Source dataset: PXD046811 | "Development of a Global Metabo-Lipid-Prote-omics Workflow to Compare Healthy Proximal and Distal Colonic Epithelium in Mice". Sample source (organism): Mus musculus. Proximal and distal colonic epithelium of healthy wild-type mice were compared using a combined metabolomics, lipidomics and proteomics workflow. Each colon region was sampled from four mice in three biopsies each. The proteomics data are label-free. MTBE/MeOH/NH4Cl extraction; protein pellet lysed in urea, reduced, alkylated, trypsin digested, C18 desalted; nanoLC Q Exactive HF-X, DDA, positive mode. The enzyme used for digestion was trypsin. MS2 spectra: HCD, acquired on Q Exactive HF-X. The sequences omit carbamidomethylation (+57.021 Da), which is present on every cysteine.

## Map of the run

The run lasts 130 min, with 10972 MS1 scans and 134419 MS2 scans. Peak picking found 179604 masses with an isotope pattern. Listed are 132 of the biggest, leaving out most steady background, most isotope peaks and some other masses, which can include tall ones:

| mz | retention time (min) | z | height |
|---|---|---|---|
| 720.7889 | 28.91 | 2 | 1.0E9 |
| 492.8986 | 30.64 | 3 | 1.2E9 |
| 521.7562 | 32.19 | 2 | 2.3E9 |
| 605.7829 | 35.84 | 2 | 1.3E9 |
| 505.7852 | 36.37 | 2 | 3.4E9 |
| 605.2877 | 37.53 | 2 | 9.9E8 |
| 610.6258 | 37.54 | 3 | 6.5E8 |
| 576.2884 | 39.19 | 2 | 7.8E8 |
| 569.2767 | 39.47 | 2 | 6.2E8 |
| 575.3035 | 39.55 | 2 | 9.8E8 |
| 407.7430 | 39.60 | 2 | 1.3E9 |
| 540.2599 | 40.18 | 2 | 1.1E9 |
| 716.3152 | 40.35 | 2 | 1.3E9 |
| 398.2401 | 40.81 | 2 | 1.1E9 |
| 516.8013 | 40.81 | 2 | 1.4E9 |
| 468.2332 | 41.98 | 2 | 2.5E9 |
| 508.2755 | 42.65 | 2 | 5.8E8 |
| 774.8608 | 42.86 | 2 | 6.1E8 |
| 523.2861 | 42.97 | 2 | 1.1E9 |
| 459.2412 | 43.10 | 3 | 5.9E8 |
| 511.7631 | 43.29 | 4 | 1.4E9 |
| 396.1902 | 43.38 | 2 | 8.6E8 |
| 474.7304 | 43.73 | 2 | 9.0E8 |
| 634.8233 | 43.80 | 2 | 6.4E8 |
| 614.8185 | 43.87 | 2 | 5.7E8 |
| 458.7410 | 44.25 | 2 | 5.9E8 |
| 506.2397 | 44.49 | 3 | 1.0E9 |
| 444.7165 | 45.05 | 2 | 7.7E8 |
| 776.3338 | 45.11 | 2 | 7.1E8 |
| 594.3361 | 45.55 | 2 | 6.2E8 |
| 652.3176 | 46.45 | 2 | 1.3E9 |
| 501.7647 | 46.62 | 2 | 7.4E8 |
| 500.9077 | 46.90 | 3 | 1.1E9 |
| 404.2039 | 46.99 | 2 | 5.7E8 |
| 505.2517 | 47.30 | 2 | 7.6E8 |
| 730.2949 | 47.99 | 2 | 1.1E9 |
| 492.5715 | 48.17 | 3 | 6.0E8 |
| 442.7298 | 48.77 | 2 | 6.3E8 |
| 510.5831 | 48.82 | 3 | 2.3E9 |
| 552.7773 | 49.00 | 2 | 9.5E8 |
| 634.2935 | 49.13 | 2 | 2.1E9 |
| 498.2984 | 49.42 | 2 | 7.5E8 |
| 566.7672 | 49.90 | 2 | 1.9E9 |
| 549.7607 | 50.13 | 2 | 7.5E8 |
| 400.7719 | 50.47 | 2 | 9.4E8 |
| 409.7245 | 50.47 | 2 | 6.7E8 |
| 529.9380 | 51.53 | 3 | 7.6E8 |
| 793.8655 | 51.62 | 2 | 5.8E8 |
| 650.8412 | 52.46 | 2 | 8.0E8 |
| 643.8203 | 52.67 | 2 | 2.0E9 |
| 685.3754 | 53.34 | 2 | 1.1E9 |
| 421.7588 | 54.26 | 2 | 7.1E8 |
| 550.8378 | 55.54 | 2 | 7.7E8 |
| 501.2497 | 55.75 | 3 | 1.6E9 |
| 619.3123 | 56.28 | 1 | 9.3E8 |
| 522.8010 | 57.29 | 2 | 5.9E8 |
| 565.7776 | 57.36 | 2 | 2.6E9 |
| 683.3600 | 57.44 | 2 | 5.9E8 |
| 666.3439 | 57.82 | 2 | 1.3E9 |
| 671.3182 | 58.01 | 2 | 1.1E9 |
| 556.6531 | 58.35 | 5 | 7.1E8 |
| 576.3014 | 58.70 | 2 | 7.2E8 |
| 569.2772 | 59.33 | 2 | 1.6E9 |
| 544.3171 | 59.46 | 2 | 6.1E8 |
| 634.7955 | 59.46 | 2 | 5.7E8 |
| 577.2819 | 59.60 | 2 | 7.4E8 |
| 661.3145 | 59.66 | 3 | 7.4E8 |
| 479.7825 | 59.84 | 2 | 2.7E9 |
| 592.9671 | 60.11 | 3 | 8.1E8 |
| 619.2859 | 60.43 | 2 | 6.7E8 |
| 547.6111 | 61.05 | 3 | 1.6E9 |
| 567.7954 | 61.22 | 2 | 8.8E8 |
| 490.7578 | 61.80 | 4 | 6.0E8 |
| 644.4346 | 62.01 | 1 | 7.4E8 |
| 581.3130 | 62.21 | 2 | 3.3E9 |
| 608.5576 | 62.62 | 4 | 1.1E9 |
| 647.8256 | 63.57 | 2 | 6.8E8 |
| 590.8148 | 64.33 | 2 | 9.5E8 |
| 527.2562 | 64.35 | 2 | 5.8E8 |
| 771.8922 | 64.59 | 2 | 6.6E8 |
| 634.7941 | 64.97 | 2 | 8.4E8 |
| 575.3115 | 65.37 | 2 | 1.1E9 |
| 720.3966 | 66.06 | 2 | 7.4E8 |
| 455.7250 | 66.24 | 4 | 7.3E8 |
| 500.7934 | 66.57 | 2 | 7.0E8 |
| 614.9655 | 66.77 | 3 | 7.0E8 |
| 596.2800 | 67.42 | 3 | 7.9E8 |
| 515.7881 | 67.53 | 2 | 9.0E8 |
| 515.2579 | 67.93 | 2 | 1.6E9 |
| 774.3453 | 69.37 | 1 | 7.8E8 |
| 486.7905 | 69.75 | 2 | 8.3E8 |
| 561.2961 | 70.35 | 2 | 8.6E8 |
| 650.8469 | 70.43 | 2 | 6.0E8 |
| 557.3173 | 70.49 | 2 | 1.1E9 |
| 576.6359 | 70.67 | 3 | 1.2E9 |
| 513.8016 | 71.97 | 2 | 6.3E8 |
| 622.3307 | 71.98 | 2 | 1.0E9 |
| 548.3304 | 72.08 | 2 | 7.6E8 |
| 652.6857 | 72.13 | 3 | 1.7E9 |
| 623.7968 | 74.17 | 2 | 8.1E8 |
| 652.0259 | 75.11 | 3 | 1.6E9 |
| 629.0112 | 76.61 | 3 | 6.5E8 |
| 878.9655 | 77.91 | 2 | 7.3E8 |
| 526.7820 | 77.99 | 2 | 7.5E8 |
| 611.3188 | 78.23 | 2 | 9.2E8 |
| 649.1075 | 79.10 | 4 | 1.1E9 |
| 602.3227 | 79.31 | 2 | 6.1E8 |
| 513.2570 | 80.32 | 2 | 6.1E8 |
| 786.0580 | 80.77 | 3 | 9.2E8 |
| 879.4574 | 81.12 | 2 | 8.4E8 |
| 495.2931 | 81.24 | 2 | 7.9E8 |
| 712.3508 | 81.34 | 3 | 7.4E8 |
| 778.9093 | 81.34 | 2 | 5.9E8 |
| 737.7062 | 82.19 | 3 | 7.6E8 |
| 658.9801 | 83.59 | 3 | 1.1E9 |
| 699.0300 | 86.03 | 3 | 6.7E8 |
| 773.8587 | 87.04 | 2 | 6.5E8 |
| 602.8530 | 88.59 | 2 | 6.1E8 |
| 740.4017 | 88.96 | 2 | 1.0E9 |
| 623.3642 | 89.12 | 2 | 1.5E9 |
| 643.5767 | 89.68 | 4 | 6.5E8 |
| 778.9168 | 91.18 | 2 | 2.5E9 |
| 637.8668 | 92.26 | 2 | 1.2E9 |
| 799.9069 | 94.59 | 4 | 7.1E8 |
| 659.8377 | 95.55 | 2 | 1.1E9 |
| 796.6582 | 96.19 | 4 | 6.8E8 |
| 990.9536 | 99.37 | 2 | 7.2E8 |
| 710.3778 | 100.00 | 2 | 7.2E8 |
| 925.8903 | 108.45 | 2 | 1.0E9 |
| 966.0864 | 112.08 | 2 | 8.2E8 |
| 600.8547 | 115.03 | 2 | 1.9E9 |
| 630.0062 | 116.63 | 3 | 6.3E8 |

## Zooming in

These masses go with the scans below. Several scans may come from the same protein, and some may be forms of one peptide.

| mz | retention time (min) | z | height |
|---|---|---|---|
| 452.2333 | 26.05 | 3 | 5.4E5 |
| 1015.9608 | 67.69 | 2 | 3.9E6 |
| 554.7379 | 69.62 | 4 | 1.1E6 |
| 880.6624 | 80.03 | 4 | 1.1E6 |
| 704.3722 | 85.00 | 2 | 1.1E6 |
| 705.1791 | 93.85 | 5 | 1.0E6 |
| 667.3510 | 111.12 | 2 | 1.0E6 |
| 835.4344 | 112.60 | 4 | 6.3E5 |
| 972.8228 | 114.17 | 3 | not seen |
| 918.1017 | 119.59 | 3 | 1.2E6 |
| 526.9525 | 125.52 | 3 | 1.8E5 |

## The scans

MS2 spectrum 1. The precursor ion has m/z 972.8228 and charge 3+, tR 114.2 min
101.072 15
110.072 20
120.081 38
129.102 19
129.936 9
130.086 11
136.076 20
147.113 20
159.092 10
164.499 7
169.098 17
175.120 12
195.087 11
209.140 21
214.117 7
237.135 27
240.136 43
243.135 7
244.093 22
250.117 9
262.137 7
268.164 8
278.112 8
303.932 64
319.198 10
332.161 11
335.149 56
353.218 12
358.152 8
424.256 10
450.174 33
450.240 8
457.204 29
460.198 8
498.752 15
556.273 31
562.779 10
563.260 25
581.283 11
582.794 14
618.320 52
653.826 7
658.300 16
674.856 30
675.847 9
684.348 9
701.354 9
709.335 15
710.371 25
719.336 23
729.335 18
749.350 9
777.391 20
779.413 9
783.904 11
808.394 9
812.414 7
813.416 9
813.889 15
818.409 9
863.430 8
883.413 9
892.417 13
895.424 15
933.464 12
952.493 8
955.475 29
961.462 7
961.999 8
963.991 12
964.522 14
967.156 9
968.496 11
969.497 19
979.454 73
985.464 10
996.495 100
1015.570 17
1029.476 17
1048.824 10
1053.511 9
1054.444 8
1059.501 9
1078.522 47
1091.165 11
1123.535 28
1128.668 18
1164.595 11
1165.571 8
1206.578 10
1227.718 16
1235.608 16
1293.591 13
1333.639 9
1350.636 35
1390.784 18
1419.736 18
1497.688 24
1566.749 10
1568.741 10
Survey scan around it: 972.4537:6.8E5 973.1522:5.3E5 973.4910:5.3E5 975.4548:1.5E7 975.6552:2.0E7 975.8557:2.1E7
Peptide call: RMPGTDAPGIPAALAFGSQVSDTLLDCR
Confidence in the match: strong, 90%
Lower-ranked matches: none close
Protein: Dynactin subunit 1 (Dctn1, O08788)
Fragment assignments:
996.495,b10
979.454,y8
335.149,y2
618.320,b13²⁺
1078.522,y9
240.136,PAA internal
120.081,imm. F
1350.636,y12
450.174,y3
674.856,b14²⁺
563.260,y4
710.371,b15²⁺
1497.688,y13
777.391,y6
969.497,b20²⁺
1419.736,b15
729.335,b7
169.098,AP internal
1235.608,b13
658.300,b6
498.752,b10²⁺
101.072,imm. Q
582.794,b12²⁺
1293.591,y11
892.417,y7
353.218,IPAA internal
175.120,y1
1164.595,b12
783.904,b16²⁺
968.496,a10
1206.578,y10
1568.741,y14
424.256,PAALA internal
967.156,precursor-NH3³⁺
749.350,y13²⁺
883.413,b9
268.164,PGI internal
812.414,b17²⁺

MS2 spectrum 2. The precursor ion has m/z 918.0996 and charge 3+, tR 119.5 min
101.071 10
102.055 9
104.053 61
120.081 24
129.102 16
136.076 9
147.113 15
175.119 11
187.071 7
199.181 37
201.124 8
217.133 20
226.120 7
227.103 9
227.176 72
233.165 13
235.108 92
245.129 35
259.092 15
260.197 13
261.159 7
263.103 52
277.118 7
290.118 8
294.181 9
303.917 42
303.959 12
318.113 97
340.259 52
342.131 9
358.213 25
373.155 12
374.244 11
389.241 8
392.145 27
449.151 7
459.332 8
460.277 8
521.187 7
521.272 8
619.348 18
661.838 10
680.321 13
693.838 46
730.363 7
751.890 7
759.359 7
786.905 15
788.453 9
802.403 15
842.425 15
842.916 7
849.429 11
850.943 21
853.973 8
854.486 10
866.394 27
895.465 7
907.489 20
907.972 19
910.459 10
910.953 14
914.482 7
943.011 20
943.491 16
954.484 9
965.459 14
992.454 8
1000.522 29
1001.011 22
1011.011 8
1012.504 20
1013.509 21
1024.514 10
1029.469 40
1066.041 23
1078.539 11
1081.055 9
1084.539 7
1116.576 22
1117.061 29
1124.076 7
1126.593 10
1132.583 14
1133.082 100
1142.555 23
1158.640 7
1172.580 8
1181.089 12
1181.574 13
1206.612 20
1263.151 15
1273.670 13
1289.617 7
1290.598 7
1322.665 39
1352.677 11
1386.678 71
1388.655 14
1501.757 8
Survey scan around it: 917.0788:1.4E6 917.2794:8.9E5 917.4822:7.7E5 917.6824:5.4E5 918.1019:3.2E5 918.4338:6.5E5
Peptide call: DFEETMDALQADIDQLEAEKAELK
Confidence in the match: very strong, 99%
Lower-ranked matches: none close
Protein: Dynactin subunit 1 (Dctn1, O08788)
Fragment assignments:
318.113,MDA internal
235.108,a2
104.053,imm. M
263.103,b2
1000.522,y18²⁺
392.145,b3
120.081,imm. F
1066.041,y19²⁺
1116.576,y20²⁺
850.943,y15²⁺
907.489,y16²⁺
943.011,y17²⁺
129.102,y1-H2O
147.113,y1
842.425,y15-NH3²⁺
786.905,y14²⁺
1273.670,y11
260.197,y2
1181.089,y21²⁺
101.071,imm. Q
102.055,imm. E
788.453,y7
1501.757,y13
389.241,y3
1172.580,y21-NH3²⁺
460.277,y4
521.187,b4
1158.640,y10

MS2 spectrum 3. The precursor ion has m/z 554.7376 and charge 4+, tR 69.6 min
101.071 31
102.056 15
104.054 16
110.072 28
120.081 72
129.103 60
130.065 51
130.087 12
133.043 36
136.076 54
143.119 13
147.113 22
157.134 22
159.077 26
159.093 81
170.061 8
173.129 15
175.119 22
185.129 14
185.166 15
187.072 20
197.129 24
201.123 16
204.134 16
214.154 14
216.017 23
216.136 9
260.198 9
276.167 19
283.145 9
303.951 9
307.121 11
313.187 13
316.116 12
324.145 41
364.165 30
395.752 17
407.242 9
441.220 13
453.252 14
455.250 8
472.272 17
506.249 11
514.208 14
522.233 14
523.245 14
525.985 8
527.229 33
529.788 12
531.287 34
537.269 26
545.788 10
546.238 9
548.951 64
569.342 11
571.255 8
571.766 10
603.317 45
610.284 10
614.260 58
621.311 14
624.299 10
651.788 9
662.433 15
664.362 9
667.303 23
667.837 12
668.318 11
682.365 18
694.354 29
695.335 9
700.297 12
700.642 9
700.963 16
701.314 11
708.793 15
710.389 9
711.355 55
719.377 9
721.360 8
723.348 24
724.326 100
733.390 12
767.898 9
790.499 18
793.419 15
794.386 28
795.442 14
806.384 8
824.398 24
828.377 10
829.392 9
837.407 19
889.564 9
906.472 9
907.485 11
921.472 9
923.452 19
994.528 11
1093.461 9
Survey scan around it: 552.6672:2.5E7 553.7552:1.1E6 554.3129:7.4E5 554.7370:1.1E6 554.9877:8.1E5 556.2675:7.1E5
Peptide call: WHTGERPFMCNWSYCGK
Confidence in the match: very strong, 99%
Lower-ranked matches: none close
Protein: Transcription factor Sp1 (Sp1, O89090)
Fragment assignments:
159.093,imm. W
120.081,imm. F
129.103,y1-H2O
614.260,y5
136.076,imm. Y
324.145,b2
133.043,imm. C(cam)
527.229,y4
364.165,y3
110.072,imm. H
147.113,y1
104.054,imm. M
204.134,y2
708.793,b11²⁺
102.056,imm. E
130.087,y1-NH3
506.249,b8²⁺
571.766,b9²⁺
Probably mixed in: SKLTFSCLGGSDNFK, 3+, precursor 554.27. Ions: b2 216.136, y5 610.284, b6 664.362, y6 667.303, y7 724.326, b7 824.398, y8 837.407

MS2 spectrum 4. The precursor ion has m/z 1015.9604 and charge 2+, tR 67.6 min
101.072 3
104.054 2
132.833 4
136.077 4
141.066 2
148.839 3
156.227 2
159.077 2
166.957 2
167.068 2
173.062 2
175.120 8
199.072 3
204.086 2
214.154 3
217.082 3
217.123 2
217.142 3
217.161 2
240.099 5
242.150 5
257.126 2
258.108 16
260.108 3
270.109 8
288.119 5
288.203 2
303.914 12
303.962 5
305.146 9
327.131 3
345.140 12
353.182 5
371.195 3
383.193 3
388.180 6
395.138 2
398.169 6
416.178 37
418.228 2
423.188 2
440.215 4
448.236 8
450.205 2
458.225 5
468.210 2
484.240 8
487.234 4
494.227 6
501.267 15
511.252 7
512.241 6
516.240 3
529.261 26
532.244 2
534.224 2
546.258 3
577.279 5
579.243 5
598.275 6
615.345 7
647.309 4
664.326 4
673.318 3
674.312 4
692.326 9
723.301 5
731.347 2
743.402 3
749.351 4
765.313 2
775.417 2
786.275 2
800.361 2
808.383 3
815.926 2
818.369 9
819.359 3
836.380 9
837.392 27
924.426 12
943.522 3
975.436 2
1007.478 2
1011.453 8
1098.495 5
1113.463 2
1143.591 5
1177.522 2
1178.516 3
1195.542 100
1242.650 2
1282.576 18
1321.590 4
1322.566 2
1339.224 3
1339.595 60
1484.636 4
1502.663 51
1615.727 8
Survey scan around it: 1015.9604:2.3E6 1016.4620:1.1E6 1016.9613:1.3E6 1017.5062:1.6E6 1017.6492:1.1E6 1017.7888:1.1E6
Peptide call: ASEQIYGSPSSSPYECLR
Confidence in the match: very strong, 99%
Lower-ranked matches: none close
Protein: Dynactin subunit 1 (Dctn1, O08788)
Fragment assignments:
1195.542,y10
1339.595,y12
1502.663,y13
416.178,b4
837.392,y6
529.261,b5
1282.576,y11
258.108,EQ internal
501.267,a5
924.426,y7
345.140,SEQ internal
692.326,b6
836.380,b8
818.369,b8-H2O
175.120,y1
448.236,y3
270.109,b3-H2O
1011.453,y8
1615.727,y14
511.252,b5-H2O
398.169,b4-H2O
512.241,b5-NH3
598.275,y10²⁺
1098.495,y9
240.099,EQ-H2O internal
458.225,SEQI internal
242.150,QI internal
288.119,b3
577.279,y4
353.182,EQI-H2O internal
674.312,b6-H2O
749.351,b7
1321.590,y12-H2O
136.077,imm. Y
664.326,a6
1484.636,y13-H2O
101.072,imm. Q
217.082,SE internal
808.383,y14²⁺
199.072,SE-H2O internal
214.154,QI-CO internal
819.359,b8-NH3
1178.516,y10-NH3
371.195,EQI internal
327.131,SEQ-H2O internal
141.066,b2-H2O
159.077,b2
1322.566,y12-NH3
288.203,y2

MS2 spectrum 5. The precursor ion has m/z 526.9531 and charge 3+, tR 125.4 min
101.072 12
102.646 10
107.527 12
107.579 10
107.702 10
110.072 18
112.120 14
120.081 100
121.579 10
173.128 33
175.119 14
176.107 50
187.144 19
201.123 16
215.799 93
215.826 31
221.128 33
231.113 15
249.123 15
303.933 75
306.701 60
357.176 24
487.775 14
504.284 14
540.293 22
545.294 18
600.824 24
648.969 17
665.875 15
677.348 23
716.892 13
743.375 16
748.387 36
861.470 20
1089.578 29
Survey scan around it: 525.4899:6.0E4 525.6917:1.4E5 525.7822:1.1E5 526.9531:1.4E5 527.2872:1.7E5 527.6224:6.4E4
Peptide call: FTIQDLLAHAFFR
Confidence in the match: very strong, 99%
Lower-ranked matches: none close
Protein: Serine/threonine-protein kinase WNK4 (Wnk4, Q80UE6)
Fragment assignments:
120.081,imm. F
748.387,y6
221.128,a2
1089.578,y9
357.176,IQD internal
677.348,y5
540.293,y4
861.470,y7
545.294,y9²⁺
110.072,imm. H
231.113,b2-H2O
665.875,y11²⁺
249.123,b2
487.775,y8²⁺
175.119,y1
101.072,imm. Q

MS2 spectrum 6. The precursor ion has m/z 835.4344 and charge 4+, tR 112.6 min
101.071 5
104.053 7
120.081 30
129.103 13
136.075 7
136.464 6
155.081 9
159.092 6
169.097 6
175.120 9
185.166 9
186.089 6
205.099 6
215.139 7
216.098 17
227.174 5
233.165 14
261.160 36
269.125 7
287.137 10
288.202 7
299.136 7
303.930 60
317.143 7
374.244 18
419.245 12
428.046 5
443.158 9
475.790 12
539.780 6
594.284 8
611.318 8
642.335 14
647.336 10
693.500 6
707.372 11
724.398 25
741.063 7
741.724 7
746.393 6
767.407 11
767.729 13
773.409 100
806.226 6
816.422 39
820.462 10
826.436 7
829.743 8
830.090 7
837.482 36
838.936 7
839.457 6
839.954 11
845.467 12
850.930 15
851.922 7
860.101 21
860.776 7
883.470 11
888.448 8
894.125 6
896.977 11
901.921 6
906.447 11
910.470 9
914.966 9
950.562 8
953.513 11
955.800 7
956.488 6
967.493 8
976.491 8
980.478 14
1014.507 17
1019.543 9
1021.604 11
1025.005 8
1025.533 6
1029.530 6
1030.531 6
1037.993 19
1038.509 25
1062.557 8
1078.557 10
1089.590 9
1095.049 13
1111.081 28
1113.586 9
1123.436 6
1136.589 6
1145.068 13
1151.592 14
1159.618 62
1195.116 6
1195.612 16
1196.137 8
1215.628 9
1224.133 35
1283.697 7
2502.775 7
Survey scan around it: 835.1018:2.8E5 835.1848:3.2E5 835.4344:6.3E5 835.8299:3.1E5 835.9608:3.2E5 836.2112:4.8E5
Peptide call: FLLVGQTMPTSLDEDLTKDGIEALSSRPFR with an M+2 precursor
Confidence in the match: moderate, 80%
Lower-ranked matches: FLLVGQ(+0.98)TMPTSLDEDLTKDGIEALSSRPFR with an M+1 precursor - very weak, 10%
Protein: Ubiquitin carboxyl-terminal hydrolase 24 (Usp24, B1AY13)
Fragment assignments, taking the likeliest candidate:
816.422,y22³⁺
261.160,b2
1224.133,y22²⁺
120.081,imm. F
860.101,y23³⁺
374.244,b3
233.165,a2
845.467,y15²⁺
419.245,y3
287.137,GQT internal
1215.628,y11-NH3
175.120,y1
1062.557,y9
1025.005,y18²⁺
967.493,y17²⁺
269.125,GQT-H2O internal
104.053,imm. M
101.071,imm. Q

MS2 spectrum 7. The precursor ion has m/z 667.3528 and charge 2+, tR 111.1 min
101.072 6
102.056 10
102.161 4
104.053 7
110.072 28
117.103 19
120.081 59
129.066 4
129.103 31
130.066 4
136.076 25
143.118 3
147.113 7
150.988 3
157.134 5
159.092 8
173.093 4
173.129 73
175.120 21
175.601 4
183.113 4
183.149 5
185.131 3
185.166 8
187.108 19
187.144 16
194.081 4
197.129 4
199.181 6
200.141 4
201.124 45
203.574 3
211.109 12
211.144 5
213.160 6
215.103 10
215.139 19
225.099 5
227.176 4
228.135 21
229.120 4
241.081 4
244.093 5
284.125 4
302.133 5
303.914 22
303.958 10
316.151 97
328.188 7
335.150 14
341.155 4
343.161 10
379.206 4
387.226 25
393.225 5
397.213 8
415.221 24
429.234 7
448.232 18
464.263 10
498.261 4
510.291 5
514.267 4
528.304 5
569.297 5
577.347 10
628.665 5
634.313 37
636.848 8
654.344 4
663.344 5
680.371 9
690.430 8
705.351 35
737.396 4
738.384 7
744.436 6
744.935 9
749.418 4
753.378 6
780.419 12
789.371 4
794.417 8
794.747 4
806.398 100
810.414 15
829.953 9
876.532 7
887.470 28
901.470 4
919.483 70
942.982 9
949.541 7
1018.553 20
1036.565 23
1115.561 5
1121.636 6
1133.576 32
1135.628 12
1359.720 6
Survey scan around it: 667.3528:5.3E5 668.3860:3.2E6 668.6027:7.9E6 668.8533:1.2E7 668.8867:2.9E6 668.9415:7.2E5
Peptide call: SLDVLTAWLCR
Confidence in the match: very strong, 99%
Lower-ranked matches: none close
Protein: Torsin-3A (Tor3a, Q9ER38)
Fragment assignments:
806.398,y6
316.151,b3
173.129,a2
919.483,y7
201.124,b2
634.313,y4
705.351,y5
1133.576,y9
387.226,a4
415.221,b4
175.120,y1
1018.553,y8
187.108,DV-CO internal
215.139,LT internal
448.232,y3
187.144,LT-CO internal
335.150,y2
215.103,DV internal
397.213,b4-H2O
159.092,imm. W
185.166,VL-CO internal
429.234,DVLT internal
328.188,LDV internal
213.160,VL internal
510.291,b5-H2O
528.304,b5
1115.561,y9-H2O
901.470,y7-H2O
197.129,LT-H2O internal
183.113,b2-H2O
229.120,LD internal
173.093,TA internal
789.371,y6-NH3
Probably mixed in: VQDVSLSHVCSVLLAFAR, 3+, precursor 667.69. Ions: b2 228.135, b3 343.161, y3 393.225, y4 464.263, y5 577.347, y6 690.430, y8 876.532, y9 1036.565, y10 1135.628, y12 1359.720

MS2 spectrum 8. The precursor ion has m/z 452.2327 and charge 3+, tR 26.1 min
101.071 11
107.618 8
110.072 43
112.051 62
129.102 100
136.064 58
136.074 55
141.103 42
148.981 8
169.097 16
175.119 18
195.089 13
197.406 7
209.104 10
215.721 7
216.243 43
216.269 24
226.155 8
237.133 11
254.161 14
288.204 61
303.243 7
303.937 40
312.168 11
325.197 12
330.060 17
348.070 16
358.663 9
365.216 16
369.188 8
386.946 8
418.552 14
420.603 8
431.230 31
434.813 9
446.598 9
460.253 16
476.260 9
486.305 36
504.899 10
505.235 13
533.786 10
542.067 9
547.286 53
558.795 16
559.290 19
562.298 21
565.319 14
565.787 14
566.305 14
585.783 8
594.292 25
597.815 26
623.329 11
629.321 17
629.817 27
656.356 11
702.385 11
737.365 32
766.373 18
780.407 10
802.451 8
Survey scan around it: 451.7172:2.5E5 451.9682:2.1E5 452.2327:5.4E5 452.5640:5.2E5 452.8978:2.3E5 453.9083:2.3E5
Peptide call: RPAPSGGGGASGDLR
Confidence in the match: very strong, 99%
Lower-ranked matches: none close
Protein: mRNA decay activator protein ZFP36L2 (Zfp36l2, P23949)
Fragment assignments:
288.204,y2
547.286,y5
737.365,b9
175.119,y1
460.253,y4
254.161,b2
566.305,b6
325.197,b3
312.168,b7²⁺
237.133,b2-NH3
623.329,b7
369.188,b9²⁺

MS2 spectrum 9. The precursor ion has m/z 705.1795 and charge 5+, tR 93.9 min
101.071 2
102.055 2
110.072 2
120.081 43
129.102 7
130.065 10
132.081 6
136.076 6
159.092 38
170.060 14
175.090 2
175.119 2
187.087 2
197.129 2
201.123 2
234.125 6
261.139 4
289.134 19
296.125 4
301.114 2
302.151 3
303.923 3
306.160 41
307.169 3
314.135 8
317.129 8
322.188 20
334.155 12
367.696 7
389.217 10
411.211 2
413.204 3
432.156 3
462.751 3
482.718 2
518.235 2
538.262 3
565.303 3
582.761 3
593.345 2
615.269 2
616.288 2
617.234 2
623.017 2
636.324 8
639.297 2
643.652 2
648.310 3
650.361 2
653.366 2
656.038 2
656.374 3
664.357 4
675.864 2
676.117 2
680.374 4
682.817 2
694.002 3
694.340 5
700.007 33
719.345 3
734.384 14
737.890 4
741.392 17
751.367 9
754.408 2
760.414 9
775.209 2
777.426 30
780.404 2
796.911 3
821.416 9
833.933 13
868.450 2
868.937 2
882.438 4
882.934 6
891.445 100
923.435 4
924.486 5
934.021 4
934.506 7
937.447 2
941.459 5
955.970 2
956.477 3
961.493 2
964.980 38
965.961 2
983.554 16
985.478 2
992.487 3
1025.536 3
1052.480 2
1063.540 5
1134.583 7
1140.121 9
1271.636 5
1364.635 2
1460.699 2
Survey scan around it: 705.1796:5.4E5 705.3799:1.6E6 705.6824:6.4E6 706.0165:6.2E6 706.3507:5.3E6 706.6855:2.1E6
Peptide call: LKDEVLKETVTQRPGATVPTDFATFPSSAFLR
Confidence in the match: strong, 90%
Lower-ranked matches: none close
Protein: Dynactin subunit 1 (Dctn1, O08788)
Fragment assignments:
120.081,imm. F
777.426,y7
983.554,b18²⁺
389.217,y7²⁺
760.414,b21³⁺
1140.121,b21²⁺
924.486,y8
680.374,y6
934.021,b17²⁺
656.374,b18³⁺ 13C
1025.536,y9
462.751,y8²⁺
593.345,y5
656.038,b18³⁺
102.055,imm. E
175.119,y1
101.071,imm. Q
623.017,b17³⁺

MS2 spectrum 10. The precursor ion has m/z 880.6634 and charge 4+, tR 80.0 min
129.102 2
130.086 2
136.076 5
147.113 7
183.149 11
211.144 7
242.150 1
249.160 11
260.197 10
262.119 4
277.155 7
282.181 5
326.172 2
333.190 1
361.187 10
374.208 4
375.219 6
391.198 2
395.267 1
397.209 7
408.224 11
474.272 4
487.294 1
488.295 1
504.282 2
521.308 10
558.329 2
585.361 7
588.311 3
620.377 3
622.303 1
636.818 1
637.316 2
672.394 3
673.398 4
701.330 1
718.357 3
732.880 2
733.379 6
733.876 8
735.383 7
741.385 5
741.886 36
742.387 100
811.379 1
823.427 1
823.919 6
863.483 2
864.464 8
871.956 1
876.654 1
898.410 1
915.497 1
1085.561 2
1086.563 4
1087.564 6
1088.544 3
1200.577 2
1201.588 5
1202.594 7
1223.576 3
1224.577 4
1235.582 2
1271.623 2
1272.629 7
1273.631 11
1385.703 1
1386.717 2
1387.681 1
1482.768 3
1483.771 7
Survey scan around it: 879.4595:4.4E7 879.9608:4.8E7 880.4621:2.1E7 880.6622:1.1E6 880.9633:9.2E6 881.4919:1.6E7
Peptide call: no confident match

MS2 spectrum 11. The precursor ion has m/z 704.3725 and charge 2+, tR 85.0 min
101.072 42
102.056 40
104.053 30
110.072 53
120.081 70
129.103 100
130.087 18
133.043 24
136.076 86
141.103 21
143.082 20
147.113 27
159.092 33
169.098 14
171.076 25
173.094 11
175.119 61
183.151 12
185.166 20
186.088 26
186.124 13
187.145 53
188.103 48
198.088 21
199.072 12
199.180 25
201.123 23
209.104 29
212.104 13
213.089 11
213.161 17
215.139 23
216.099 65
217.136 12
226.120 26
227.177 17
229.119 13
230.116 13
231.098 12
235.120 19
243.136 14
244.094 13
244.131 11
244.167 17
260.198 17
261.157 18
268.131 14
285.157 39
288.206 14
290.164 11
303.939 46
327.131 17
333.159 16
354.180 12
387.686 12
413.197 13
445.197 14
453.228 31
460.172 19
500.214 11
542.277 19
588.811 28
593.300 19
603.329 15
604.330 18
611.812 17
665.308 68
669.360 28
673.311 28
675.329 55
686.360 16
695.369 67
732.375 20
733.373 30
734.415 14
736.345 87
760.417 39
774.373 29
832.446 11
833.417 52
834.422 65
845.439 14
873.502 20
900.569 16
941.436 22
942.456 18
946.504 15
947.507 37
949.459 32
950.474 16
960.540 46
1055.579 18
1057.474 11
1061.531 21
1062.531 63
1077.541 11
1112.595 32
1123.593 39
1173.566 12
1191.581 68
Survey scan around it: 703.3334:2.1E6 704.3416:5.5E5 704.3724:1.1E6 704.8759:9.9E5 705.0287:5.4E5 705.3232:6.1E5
Peptide call: QGVYSICLQLAR
Confidence in the match: very strong, 99%
Lower-ranked matches: none close
Protein: Ubiquitin carboxyl-terminal hydrolase 24 (Usp24, B1AY13)
Fragment assignments:
136.076,imm. Y
695.369,precursor-H2O²⁺
175.119,y1
960.540,y8
101.072,a1
285.157,b3
1123.593,y9
760.417,y6
186.088,b2
133.043,imm. C(cam)
873.502,y7
603.329,y10-NH3²⁺
268.131,b3-NH3
Probably mixed in: HAVSFMTCTQNVAPDMFR, 3+, precursor 704.65. Ions: b2 209.104, y3 453.228, b5 542.277, y5 665.308, b6 673.311, y6 736.345, y8 949.459

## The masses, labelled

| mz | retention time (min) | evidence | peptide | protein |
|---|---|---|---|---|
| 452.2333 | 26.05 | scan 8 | RPAPSGGGGASGDLR | Zfp36l2 |
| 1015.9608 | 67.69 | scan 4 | ASEQIYGSPSSSPYECLR | Dctn1 |
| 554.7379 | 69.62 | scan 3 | WHTGERPFMCNWSYCGK | Sp1 |
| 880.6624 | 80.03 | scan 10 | no label | - |
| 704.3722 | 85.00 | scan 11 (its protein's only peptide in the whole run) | QGVYSICLQLAR | Usp24 (rests on one peptide) |
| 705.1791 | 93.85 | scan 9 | LKDEVLKETVTQRPGATVPTDFATFPSSAFLR | Dctn1 |
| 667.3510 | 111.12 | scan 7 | SLDVLTAWLCR | Tor3a |
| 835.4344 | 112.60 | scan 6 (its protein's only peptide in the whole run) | FLLVGQTMPTSLDEDLTKDGIEALSSRPFR with an M+2 precursor (uncertain) | Usp24 (rests on one peptide) |
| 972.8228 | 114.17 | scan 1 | RMPGTDAPGIPAALAFGSQVSDTLLDCR | Dctn1 |
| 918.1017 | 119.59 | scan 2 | DFEETMDALQADIDQLEAEKAELK | Dctn1 |
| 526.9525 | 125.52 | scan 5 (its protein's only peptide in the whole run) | FTIQDLLAHAFFR | Wnk4 (rests on one peptide) |

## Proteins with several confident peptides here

- Scans 1, 2, 4 and 9: 4 peptides of Dynactin subunit 1 (Dctn1, O08788). These scans cover residues 804-831, 873-890, 1011-1034 and 1205-1236 of its 1281 residues.
- Scans 6 and 11: 2 peptides of Ubiquitin carboxyl-terminal hydrolase 24 (Usp24, B1AY13). These scans cover residues 1230-1271 of its 2617 residues.